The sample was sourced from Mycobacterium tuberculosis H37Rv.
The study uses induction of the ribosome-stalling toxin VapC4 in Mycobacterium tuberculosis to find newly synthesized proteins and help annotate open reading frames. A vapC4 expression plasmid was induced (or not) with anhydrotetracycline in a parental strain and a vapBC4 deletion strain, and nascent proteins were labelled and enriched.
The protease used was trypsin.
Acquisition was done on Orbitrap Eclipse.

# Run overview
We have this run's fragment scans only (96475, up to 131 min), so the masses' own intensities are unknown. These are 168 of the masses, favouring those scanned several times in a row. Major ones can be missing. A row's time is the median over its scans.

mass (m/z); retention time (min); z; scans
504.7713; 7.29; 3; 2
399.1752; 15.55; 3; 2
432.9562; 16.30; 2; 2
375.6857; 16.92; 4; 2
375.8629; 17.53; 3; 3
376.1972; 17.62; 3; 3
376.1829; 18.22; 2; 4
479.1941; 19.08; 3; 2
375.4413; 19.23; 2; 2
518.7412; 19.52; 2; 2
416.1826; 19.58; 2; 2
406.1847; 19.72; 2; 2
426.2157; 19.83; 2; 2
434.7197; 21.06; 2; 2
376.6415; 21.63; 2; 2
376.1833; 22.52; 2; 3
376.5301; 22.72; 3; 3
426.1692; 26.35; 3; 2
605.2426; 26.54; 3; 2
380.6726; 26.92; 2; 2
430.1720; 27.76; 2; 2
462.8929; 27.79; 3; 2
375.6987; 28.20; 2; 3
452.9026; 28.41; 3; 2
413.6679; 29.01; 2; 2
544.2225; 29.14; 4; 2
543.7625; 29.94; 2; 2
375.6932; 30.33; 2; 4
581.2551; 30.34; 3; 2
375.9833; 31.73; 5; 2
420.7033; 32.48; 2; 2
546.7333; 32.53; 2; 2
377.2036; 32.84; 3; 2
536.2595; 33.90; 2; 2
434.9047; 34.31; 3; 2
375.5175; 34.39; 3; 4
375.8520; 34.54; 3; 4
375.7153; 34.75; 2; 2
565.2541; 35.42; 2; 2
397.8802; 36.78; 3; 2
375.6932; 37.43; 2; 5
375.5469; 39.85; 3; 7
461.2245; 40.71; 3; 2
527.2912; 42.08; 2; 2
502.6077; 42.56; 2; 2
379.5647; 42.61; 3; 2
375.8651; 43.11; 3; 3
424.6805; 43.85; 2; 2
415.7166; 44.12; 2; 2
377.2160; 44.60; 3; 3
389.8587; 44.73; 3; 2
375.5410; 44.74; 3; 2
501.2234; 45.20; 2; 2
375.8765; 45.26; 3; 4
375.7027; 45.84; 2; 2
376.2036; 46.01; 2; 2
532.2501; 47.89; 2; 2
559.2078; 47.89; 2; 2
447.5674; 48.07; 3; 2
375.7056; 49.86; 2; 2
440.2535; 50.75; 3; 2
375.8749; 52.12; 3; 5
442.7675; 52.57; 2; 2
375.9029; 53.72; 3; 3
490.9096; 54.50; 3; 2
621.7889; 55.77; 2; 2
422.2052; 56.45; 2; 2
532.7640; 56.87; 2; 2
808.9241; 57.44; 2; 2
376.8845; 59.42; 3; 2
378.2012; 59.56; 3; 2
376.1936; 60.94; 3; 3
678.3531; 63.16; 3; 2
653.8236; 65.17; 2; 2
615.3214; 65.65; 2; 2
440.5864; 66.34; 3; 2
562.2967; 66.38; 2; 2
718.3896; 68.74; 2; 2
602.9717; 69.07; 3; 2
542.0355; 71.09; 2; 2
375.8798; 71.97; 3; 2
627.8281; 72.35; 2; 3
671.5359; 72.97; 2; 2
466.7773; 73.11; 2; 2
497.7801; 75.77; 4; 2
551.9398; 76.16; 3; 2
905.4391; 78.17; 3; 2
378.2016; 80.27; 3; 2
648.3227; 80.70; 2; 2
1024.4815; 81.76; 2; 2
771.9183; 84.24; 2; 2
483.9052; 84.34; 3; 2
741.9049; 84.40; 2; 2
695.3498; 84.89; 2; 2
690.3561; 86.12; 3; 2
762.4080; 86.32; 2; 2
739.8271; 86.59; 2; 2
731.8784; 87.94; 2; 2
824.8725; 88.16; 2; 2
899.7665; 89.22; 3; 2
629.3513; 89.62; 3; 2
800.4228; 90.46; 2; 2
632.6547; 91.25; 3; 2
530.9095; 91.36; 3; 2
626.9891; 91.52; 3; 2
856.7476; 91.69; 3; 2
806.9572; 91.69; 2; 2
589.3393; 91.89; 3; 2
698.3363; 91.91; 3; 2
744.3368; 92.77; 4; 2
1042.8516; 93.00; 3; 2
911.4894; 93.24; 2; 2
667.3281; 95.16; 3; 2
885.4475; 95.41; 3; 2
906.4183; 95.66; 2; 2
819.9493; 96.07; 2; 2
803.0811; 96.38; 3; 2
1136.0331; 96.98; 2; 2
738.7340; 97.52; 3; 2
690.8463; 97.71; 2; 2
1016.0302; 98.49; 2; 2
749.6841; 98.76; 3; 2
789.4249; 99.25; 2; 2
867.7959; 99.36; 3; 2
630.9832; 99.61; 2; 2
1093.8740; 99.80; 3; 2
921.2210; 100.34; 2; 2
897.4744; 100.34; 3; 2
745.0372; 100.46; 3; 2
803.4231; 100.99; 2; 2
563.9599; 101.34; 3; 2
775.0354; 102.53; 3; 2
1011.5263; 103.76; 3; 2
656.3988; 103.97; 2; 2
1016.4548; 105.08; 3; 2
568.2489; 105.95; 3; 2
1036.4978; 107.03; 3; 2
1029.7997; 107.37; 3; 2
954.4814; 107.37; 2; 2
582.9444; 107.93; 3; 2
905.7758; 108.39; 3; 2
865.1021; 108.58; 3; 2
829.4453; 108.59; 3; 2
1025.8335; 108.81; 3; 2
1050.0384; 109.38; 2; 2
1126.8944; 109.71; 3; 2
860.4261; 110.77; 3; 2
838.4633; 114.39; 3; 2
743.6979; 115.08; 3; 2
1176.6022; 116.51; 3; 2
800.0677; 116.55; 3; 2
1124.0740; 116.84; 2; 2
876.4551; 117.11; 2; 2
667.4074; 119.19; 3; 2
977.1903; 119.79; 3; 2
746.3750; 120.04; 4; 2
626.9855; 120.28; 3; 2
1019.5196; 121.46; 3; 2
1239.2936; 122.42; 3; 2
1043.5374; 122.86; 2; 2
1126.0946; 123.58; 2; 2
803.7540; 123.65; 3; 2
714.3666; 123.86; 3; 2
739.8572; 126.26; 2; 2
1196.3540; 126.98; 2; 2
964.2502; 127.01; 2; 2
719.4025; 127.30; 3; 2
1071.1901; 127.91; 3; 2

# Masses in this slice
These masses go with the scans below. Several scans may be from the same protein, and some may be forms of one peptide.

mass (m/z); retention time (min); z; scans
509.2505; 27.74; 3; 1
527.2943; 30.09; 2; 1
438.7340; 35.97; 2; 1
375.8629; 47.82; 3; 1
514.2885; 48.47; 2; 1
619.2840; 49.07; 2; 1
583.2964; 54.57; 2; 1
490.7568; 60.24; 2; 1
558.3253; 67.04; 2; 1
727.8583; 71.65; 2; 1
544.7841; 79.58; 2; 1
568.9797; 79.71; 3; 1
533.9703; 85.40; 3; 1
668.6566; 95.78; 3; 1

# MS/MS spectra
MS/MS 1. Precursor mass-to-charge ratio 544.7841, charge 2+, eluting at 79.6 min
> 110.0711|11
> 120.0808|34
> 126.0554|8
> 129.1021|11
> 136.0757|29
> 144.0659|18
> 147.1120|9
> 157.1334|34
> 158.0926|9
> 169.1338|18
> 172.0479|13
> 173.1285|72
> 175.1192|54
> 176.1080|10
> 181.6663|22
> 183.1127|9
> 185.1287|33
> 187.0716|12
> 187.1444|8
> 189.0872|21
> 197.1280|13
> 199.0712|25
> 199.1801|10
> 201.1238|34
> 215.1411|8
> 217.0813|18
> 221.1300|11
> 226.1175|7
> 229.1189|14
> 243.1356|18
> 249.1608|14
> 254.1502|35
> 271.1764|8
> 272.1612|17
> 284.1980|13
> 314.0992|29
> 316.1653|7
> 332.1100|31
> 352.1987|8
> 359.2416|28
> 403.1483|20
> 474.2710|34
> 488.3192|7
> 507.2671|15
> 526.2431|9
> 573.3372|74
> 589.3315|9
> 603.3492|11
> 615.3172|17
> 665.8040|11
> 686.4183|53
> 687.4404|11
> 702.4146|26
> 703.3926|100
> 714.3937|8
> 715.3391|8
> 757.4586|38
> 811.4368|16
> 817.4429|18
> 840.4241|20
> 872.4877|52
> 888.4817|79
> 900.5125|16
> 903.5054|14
First choice: DTDALVDALR
Certainty: 99%
Also possible: nothing close
Fragment ions:
mz,ion
573.3372,y5
175.1192,y1
686.4183,y6
872.4877,y8
757.4586,y7
474.2710,y4
332.1100,b3
314.0992,b3-H2O
359.2416,y3
199.0712,b2-H2O
189.0872,a2
403.1483,b4
217.0813,b2
284.1980,internal ALV
158.0926,y1-NH3
271.1764,y2-NH3

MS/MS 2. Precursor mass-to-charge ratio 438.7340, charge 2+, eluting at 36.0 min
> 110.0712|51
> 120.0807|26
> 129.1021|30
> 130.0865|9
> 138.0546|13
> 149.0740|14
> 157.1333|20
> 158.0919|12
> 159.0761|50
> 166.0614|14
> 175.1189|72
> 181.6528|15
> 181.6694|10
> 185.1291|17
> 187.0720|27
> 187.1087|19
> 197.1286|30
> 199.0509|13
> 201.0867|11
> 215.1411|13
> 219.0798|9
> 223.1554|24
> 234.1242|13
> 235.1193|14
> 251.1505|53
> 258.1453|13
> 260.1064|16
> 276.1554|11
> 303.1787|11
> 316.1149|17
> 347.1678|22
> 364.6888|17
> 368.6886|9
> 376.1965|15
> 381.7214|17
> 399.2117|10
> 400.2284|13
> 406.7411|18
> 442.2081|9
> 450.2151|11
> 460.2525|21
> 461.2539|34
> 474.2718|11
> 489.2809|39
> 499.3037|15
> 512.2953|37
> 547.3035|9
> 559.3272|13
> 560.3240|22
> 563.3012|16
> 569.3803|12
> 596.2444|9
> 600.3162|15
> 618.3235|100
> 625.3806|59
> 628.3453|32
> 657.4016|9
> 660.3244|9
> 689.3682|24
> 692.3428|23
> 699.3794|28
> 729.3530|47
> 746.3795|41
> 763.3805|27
First choice: LAELM(ox)QR
Certainty: 90%
Also possible: nothing close
Fragment ions:
mz,ion
175.1189,y1
628.3453,y5-CH4SO
699.3794,y6-CH4SO
763.3805,y6
692.3428,y5
157.1333,a2
185.1291,b2
563.3012,y4
499.3037,y4-CH4SO
158.0919,y1-NH3
303.1787,y2
450.2151,y3

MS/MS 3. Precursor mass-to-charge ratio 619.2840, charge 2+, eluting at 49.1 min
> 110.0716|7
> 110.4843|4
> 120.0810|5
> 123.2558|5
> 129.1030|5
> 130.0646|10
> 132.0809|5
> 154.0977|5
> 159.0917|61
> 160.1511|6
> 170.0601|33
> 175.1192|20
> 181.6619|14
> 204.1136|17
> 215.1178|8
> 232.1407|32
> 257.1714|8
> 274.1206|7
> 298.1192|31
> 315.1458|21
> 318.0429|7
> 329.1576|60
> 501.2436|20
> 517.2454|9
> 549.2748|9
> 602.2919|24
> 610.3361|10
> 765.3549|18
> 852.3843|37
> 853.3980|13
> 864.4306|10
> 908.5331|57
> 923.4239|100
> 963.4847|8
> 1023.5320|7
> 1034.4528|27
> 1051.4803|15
First choice: WQASYTGPDGR
Certainty: 99%
Also possible: nothing close
Fragment ions:
mz,ion
923.4239,y9
159.0917,Imm-W
329.1576,y3-H2O
852.3843,y8
232.1407,y2
298.1192,b2-NH3
1034.4528,y10-NH3
602.2919,y6
315.1458,b2
501.2436,y5
175.1192,y1
765.3549,y7
1051.4803,y10

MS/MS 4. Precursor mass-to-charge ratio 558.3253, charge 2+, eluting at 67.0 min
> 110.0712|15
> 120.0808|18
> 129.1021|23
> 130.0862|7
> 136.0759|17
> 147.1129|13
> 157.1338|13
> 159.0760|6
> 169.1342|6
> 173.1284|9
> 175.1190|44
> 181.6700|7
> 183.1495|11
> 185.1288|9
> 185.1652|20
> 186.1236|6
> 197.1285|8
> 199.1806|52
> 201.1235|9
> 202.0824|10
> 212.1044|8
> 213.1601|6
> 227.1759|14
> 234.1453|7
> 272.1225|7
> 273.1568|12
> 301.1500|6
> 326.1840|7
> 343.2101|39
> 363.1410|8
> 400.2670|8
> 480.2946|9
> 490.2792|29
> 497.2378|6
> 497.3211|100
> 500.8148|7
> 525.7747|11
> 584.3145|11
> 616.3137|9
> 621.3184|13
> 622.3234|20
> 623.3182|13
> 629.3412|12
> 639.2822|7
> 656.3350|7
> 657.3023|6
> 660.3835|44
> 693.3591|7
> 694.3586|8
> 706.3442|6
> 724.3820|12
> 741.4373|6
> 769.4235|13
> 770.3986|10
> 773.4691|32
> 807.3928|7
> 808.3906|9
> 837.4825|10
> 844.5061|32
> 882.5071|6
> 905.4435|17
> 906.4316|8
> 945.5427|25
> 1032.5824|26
First choice: DREIAALLSK
Certainty: 90%
Also possible: nothing close
Fragment ions:
mz,ion
844.5061,y8
129.1021,y1-H2O
769.4235,b7
147.1129,y1
656.3350,b6
130.0862,y1-NH3
500.8148,y9++
234.1453,y2
882.5071,b8
497.2378,b4-NH3
Likely also present: ILSGGVDSTALYPPKR/3 at m/z 558.65, with y1 175.1190, b2 227.1759, y3 400.2670, y4 497.3211, y5 660.3835, y6 773.4691, y9 1032.5824

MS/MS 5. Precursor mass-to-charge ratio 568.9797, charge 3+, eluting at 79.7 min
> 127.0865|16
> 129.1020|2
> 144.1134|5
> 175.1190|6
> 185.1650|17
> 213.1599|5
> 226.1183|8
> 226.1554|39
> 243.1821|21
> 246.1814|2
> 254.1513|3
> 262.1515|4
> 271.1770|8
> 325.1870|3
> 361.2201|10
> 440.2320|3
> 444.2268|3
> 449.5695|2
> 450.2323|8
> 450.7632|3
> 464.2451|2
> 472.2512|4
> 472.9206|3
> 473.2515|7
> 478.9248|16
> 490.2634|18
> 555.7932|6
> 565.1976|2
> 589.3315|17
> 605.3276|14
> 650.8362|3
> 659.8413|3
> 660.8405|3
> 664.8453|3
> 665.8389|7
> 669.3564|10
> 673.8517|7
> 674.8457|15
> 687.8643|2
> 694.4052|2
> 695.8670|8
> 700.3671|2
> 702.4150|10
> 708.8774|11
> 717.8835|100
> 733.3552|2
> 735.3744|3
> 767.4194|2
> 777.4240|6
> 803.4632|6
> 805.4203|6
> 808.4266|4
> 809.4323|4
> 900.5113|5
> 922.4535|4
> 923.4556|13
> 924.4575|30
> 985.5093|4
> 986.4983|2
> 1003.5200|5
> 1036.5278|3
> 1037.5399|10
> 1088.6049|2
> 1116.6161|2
First choice: KMLPHIPTPETRER
Certainty: 40%
Also possible: nothing close
Fragment ions:
mz,ion
589.3315,b5-H2O
702.4150,b6-H2O
175.1190,y1
900.5113,b8-H2O
985.5093,y8
450.7632,b8-H2O++

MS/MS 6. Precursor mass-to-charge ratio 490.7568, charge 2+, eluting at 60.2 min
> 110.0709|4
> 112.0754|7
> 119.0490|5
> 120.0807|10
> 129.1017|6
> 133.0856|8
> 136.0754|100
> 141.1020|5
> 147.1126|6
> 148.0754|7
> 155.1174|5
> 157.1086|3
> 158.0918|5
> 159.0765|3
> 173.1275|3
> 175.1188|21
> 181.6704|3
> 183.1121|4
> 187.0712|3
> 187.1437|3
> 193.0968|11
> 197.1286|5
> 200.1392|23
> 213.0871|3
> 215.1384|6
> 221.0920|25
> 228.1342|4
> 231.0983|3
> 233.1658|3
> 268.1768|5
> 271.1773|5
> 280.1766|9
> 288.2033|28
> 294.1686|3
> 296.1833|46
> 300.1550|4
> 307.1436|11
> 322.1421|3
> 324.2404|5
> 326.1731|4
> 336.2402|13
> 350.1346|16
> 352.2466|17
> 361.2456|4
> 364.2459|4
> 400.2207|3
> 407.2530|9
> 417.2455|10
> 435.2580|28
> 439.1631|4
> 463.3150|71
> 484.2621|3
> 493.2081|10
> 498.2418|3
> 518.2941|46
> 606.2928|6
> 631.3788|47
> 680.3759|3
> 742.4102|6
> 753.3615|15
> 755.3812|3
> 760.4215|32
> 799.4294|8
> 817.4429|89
First choice: YGELTELR
Certainty: 99%
Also possible: nothing close
Fragment ions:
mz,ion
136.0754,Imm-Y
817.4429,y7
631.3788,y5
518.2941,y4
760.4215,y6
288.2033,y2
221.0920,b2
175.1188,y1
350.1346,b3
193.0968,a2
417.2455,y3
799.4294,y7-H2O
742.4102,y6-H2O
215.1384,internal LT
158.0918,y1-NH3
271.1773,y2-NH3
197.1286,internal LT-H2O
300.1550,internal GEL
187.0712,internal GE
231.0983,internal TE
322.1421,a3
157.1086,y1-H2O
400.2207,y3-NH3
159.0765,internal GE-CO
213.0871,internal TE-H2O
187.1437,internal LT-CO

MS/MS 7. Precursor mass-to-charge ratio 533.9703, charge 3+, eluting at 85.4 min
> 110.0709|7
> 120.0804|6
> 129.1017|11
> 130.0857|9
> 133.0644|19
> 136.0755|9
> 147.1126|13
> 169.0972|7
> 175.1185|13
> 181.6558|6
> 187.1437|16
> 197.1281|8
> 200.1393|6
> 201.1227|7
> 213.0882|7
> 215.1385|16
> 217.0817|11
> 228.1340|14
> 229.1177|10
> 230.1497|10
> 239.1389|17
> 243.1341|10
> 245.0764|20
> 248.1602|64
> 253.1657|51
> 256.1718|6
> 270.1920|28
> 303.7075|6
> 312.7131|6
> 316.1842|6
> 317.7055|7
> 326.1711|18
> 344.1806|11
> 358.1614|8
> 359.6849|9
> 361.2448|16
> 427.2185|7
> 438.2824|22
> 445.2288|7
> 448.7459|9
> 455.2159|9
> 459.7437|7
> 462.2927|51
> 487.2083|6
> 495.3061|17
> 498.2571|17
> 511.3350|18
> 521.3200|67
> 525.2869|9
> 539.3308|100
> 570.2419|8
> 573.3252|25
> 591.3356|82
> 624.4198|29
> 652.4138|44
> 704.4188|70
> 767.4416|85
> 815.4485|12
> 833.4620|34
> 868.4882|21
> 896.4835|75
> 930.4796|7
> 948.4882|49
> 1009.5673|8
First choice: IRPATLDELETITK
Certainty: 99%
Also possible: nothing close
Fragment ions:
mz,ion
539.3308,b5
767.4416,b7
591.3356,y5
896.4835,b8
704.4188,y6
521.3200,b5-H2O
248.1602,y2
462.2927,y4
253.1657,b2-NH3
948.4882,y8
652.4138,b6
833.4620,y7
624.4198,a6
270.1920,b2
573.3252,y5-H2O
438.2824,b4
868.4882,a8
245.0764,internal DE
511.3350,a5
326.1711,internal LET-H2O
498.2571,internal PATLD
215.1385,internal TL
361.2448,y3
187.1437,internal TL-CO
147.1126,y1
175.1185,b3-H2O++
815.4485,y7-H2O
129.1017,y1-H2O
217.0817,internal DE-CO
344.1806,internal LET
229.1177,internal LD
230.1497,y2-H2O
243.1341,internal EL
448.7459,b8++
130.0857,y1-NH3
358.1614,internal LDE
197.1281,internal TL-H2O
1009.5673,b9
317.7055,b6-H2O++
445.2288,internal ETIT
930.4796,y8-H2O
169.0972,internal PA
201.1227,internal LD-CO
316.1842,internal TIT

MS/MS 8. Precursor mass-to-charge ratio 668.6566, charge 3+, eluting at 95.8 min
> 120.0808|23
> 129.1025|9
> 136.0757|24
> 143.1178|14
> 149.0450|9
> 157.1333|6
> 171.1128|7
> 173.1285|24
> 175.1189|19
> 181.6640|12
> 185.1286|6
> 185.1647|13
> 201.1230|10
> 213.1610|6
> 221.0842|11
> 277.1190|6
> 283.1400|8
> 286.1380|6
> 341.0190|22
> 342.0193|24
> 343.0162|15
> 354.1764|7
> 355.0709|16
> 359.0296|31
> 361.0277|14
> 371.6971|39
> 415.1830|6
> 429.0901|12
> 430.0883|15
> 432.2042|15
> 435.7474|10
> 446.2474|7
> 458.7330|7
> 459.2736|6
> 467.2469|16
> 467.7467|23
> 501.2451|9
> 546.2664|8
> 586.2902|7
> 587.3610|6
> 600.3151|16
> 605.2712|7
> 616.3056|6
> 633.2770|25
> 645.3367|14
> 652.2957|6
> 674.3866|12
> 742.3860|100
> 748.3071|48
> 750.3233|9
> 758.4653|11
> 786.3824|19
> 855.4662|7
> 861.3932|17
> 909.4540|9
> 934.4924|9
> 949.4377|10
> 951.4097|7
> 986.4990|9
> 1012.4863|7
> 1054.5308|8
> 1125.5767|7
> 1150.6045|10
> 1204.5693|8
First choice: AIMQTALADDLIDSNPC(cam)R
Certainty: 90%
Also possible: nothing close
Fragment ions:
mz,ion
748.3071,y6
633.2770,y5
175.1189,y1
861.3932,y7
432.2042,y3
1012.4863,b10-H2O
1125.5767,b11-H2O
616.3056,b6
415.1830,y3-NH3
157.1333,a2
185.1286,b2

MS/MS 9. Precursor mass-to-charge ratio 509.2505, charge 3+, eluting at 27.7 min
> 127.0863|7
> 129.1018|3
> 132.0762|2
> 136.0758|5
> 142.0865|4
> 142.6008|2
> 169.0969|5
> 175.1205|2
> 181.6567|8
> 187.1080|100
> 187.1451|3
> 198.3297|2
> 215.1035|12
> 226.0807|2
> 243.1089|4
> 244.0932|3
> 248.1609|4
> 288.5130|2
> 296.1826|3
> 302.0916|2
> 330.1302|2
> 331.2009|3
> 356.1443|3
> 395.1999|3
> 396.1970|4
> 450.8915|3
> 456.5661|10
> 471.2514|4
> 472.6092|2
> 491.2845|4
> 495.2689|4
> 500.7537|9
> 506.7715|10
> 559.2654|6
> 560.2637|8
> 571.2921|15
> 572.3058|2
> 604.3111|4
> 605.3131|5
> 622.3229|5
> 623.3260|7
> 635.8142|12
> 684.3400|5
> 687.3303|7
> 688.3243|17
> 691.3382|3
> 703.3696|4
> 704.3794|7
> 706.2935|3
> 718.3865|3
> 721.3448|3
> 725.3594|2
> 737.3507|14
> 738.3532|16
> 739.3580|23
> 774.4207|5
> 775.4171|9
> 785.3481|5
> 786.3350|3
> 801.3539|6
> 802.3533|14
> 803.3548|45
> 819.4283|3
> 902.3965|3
First choice: TGPEEASNPGSARPR
Certainty: 90%
Also possible: nothing close
Fragment ions:
mz,ion
571.2921,y11++
635.8142,y12++
506.7715,y10++
456.5661,y13+++
684.3400,y13++
471.2514,y9++
786.3350,b8
175.1205,y1

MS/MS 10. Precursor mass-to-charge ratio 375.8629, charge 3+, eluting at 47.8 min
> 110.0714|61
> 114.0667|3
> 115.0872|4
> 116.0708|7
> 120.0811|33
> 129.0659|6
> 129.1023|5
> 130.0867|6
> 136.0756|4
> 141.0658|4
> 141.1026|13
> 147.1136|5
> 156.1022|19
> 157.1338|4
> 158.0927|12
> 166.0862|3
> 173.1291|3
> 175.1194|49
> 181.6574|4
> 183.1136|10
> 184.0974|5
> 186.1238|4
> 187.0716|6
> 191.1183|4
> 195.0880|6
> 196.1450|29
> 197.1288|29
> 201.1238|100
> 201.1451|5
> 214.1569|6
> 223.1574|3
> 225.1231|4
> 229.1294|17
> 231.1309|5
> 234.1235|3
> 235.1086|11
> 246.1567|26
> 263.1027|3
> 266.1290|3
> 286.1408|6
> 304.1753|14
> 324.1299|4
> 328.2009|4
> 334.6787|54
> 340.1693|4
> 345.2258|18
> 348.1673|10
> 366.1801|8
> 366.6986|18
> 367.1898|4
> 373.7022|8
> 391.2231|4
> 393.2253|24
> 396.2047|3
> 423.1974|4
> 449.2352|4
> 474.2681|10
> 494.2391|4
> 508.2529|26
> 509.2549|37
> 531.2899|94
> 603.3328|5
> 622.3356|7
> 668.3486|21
First choice: DIDLHGEVAR picked at isotope +1
Certainty: 99%
Also possible: nothing close
Fragment ions:
mz,ion
201.1238,a2
531.2899,y5
110.0714,Imm-H
334.6787,y6++
175.1194,y1
246.1567,y2
668.3486,y6
345.2258,y3
229.1294,y2-NH3
158.0927,y1-NH3
474.2681,y4
366.1801,internal DLH
286.1408,internal GEV
195.0880,internal HG
187.0716,internal GE
391.2231,y7++
423.1974,internal DLHG
324.1299,internal HGE
328.2009,y3-NH3

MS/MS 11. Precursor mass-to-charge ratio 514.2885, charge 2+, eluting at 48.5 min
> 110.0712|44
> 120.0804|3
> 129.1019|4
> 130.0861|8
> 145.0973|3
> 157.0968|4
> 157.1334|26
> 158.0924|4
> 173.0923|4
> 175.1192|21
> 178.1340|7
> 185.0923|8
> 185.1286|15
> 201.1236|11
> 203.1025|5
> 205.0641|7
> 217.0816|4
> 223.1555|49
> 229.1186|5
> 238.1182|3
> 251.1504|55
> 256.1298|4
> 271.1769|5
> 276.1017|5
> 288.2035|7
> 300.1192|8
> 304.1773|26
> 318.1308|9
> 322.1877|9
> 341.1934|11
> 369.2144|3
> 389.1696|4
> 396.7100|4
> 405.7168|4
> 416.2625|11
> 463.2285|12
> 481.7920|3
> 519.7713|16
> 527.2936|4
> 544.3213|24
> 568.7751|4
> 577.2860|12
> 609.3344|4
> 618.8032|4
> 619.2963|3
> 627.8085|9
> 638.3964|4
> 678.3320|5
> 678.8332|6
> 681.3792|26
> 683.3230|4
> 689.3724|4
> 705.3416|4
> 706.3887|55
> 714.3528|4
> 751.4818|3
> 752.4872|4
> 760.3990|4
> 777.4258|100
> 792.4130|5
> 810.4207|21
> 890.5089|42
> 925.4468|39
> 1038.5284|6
First choice: HLAPSALYR
Certainty: 95%
Also possible: nothing close
Fragment ions:
mz,ion
777.4258,y7
251.1504,b2
706.3887,y6
223.1555,a2
110.0712,Imm-H
890.5089,y8
304.1773,b3-H2O
175.1192,y1
322.1877,b3
185.0923,internal PS
256.1298,internal APS
760.3990,y7-NH3
157.0968,internal PS-CO
158.0924,y1-NH3
609.3344,y5
238.1182,internal APS-H2O
369.2144,internal LAPS
Likely also present: LATTDIDEHQQLR/3 at m/z 513.93, with b2 185.1286, y2 288.2035, y3 416.2625, y4 544.3213, y5 681.3792, y6 810.4207, y7 925.4468, y8 1038.5284

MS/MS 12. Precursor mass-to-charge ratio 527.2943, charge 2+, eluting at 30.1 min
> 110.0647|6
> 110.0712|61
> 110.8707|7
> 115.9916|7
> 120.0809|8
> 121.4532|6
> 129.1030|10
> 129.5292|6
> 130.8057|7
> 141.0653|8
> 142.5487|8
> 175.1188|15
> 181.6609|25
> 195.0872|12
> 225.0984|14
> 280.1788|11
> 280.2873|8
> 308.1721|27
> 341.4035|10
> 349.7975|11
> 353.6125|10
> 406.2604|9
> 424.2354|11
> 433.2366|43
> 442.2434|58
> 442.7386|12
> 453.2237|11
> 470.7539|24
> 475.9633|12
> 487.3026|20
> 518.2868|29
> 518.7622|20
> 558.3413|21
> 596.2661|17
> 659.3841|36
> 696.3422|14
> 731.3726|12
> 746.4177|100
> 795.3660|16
First choice: LGHSTAGAALR
Certainty: 99%
Also possible: nothing close
Fragment ions:
mz,ion
746.4177,y8
110.0712,Imm-H
442.2434,y9++
433.2366,y9-H2O++
659.3841,y7
518.2868,parent-H2O++
308.1721,b3
470.7539,y10++
558.3413,y6
487.3026,y5
175.1188,y1
225.0984,internal HS
195.0872,internal GH
280.1788,a3

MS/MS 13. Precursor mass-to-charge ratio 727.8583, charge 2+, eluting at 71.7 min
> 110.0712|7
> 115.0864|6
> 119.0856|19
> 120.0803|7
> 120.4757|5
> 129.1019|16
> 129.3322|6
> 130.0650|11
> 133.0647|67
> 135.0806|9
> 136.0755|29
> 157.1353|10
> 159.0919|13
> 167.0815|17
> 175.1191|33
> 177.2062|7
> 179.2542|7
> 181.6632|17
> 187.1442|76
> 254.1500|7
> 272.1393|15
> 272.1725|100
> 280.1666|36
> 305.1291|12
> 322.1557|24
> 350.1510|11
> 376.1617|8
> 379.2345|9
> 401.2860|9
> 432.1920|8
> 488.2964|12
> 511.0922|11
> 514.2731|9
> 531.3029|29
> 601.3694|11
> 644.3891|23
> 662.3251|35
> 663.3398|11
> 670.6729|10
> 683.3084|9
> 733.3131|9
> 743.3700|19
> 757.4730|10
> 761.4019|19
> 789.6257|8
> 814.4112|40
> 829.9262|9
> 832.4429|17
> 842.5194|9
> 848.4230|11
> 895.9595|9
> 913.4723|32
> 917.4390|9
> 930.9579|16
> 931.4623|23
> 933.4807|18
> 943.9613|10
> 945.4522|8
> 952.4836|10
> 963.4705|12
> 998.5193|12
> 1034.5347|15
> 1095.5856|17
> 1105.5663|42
First choice: WYATTAVGTPTMR
Certainty: 99%
Also possible: nothing close
Fragment ions:
mz,ion
1105.5663,y11
814.4112,y8-H2O
662.3251,y6
175.1191,y1
136.0755,Imm-Y
322.1557,a2
761.4019,y7
933.4807,y9
832.4429,y8
1034.5347,y10
159.0919,Imm-W
350.1510,b2

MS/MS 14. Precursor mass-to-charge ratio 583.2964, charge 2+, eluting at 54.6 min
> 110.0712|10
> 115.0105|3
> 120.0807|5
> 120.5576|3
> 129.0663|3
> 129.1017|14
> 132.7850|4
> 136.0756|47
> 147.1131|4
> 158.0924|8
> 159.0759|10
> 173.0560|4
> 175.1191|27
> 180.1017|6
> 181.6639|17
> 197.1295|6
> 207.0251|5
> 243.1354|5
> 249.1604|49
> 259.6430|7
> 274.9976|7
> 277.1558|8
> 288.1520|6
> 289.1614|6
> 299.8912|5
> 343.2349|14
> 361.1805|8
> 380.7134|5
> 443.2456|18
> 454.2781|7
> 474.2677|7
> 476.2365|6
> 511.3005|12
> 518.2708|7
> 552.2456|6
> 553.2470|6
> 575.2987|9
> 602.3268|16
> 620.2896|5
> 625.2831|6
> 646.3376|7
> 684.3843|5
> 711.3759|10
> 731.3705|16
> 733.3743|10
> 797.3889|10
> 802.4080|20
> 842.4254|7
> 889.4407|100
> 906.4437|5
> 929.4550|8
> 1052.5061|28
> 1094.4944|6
First choice: IYSAEQLADR
Certainty: 99%
Also possible: nothing close
Fragment ions:
mz,ion
889.4407,y8
249.1604,a2
136.0756,Imm-Y
1052.5061,y9
175.1191,y1
802.4080,y7
731.3705,y6
602.3268,y5
159.0759,internal SA
158.0924,y1-NH3
361.1805,y3
277.1558,b2
474.2677,y4

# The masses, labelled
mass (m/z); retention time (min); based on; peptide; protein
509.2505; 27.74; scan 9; TGPEEASNPGSARPR; ftsW
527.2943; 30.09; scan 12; LGHSTAGAALR; Rv2659c
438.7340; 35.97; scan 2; LAELM(ox)QR; Rv2659c (or a close relative)
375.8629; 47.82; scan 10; DIDLHGEVAR picked at isotope +1; Rv2659c
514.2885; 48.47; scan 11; HLAPSALYR; Rv2659c
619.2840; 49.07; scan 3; WQASYTGPDGR; Rv2659c
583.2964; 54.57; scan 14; IYSAEQLADR; serA2
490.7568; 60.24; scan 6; YGELTELR; Rv2659c
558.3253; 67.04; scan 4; DREIAALLSK; Rv2659c
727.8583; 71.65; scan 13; WYATTAVGTPTMR; Rv2659c
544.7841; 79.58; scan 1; DTDALVDALR; serA2
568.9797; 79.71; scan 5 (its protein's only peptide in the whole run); KMLPHIPTPETRER (only a guess); Helicase (A0A655IXM8), if the peptide is right (rests on one peptide)
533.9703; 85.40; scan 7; IRPATLDELETITK; Rv2659c
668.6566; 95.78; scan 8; AIMQTALADDLIDSNPC(cam)R; Rv2659c

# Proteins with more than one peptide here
- Scans 1 and 14: 2 peptides of Possible D-3-phosphoglycerate dehydrogenase SerA2 (Phosphoglycerate dehydrogenase) (PGDH) (serA2, I6WZ71). These scans cover residues 40-49 and 243-252 of its 326 residues.
- Scans 2, 3, 4, 6, 7, 8, 10, 11, 12 and 13: 10 peptides of Putative prophage phiRv2 integrase (Rv2659c, P9WMB3). These scans cover residues 23-33, 126-138, 147-164, 177-190, 210-217, 220-229, 291-299, 333-350 and 359-368 of its 375 residues. 1 of the peptides could also come from a close relative.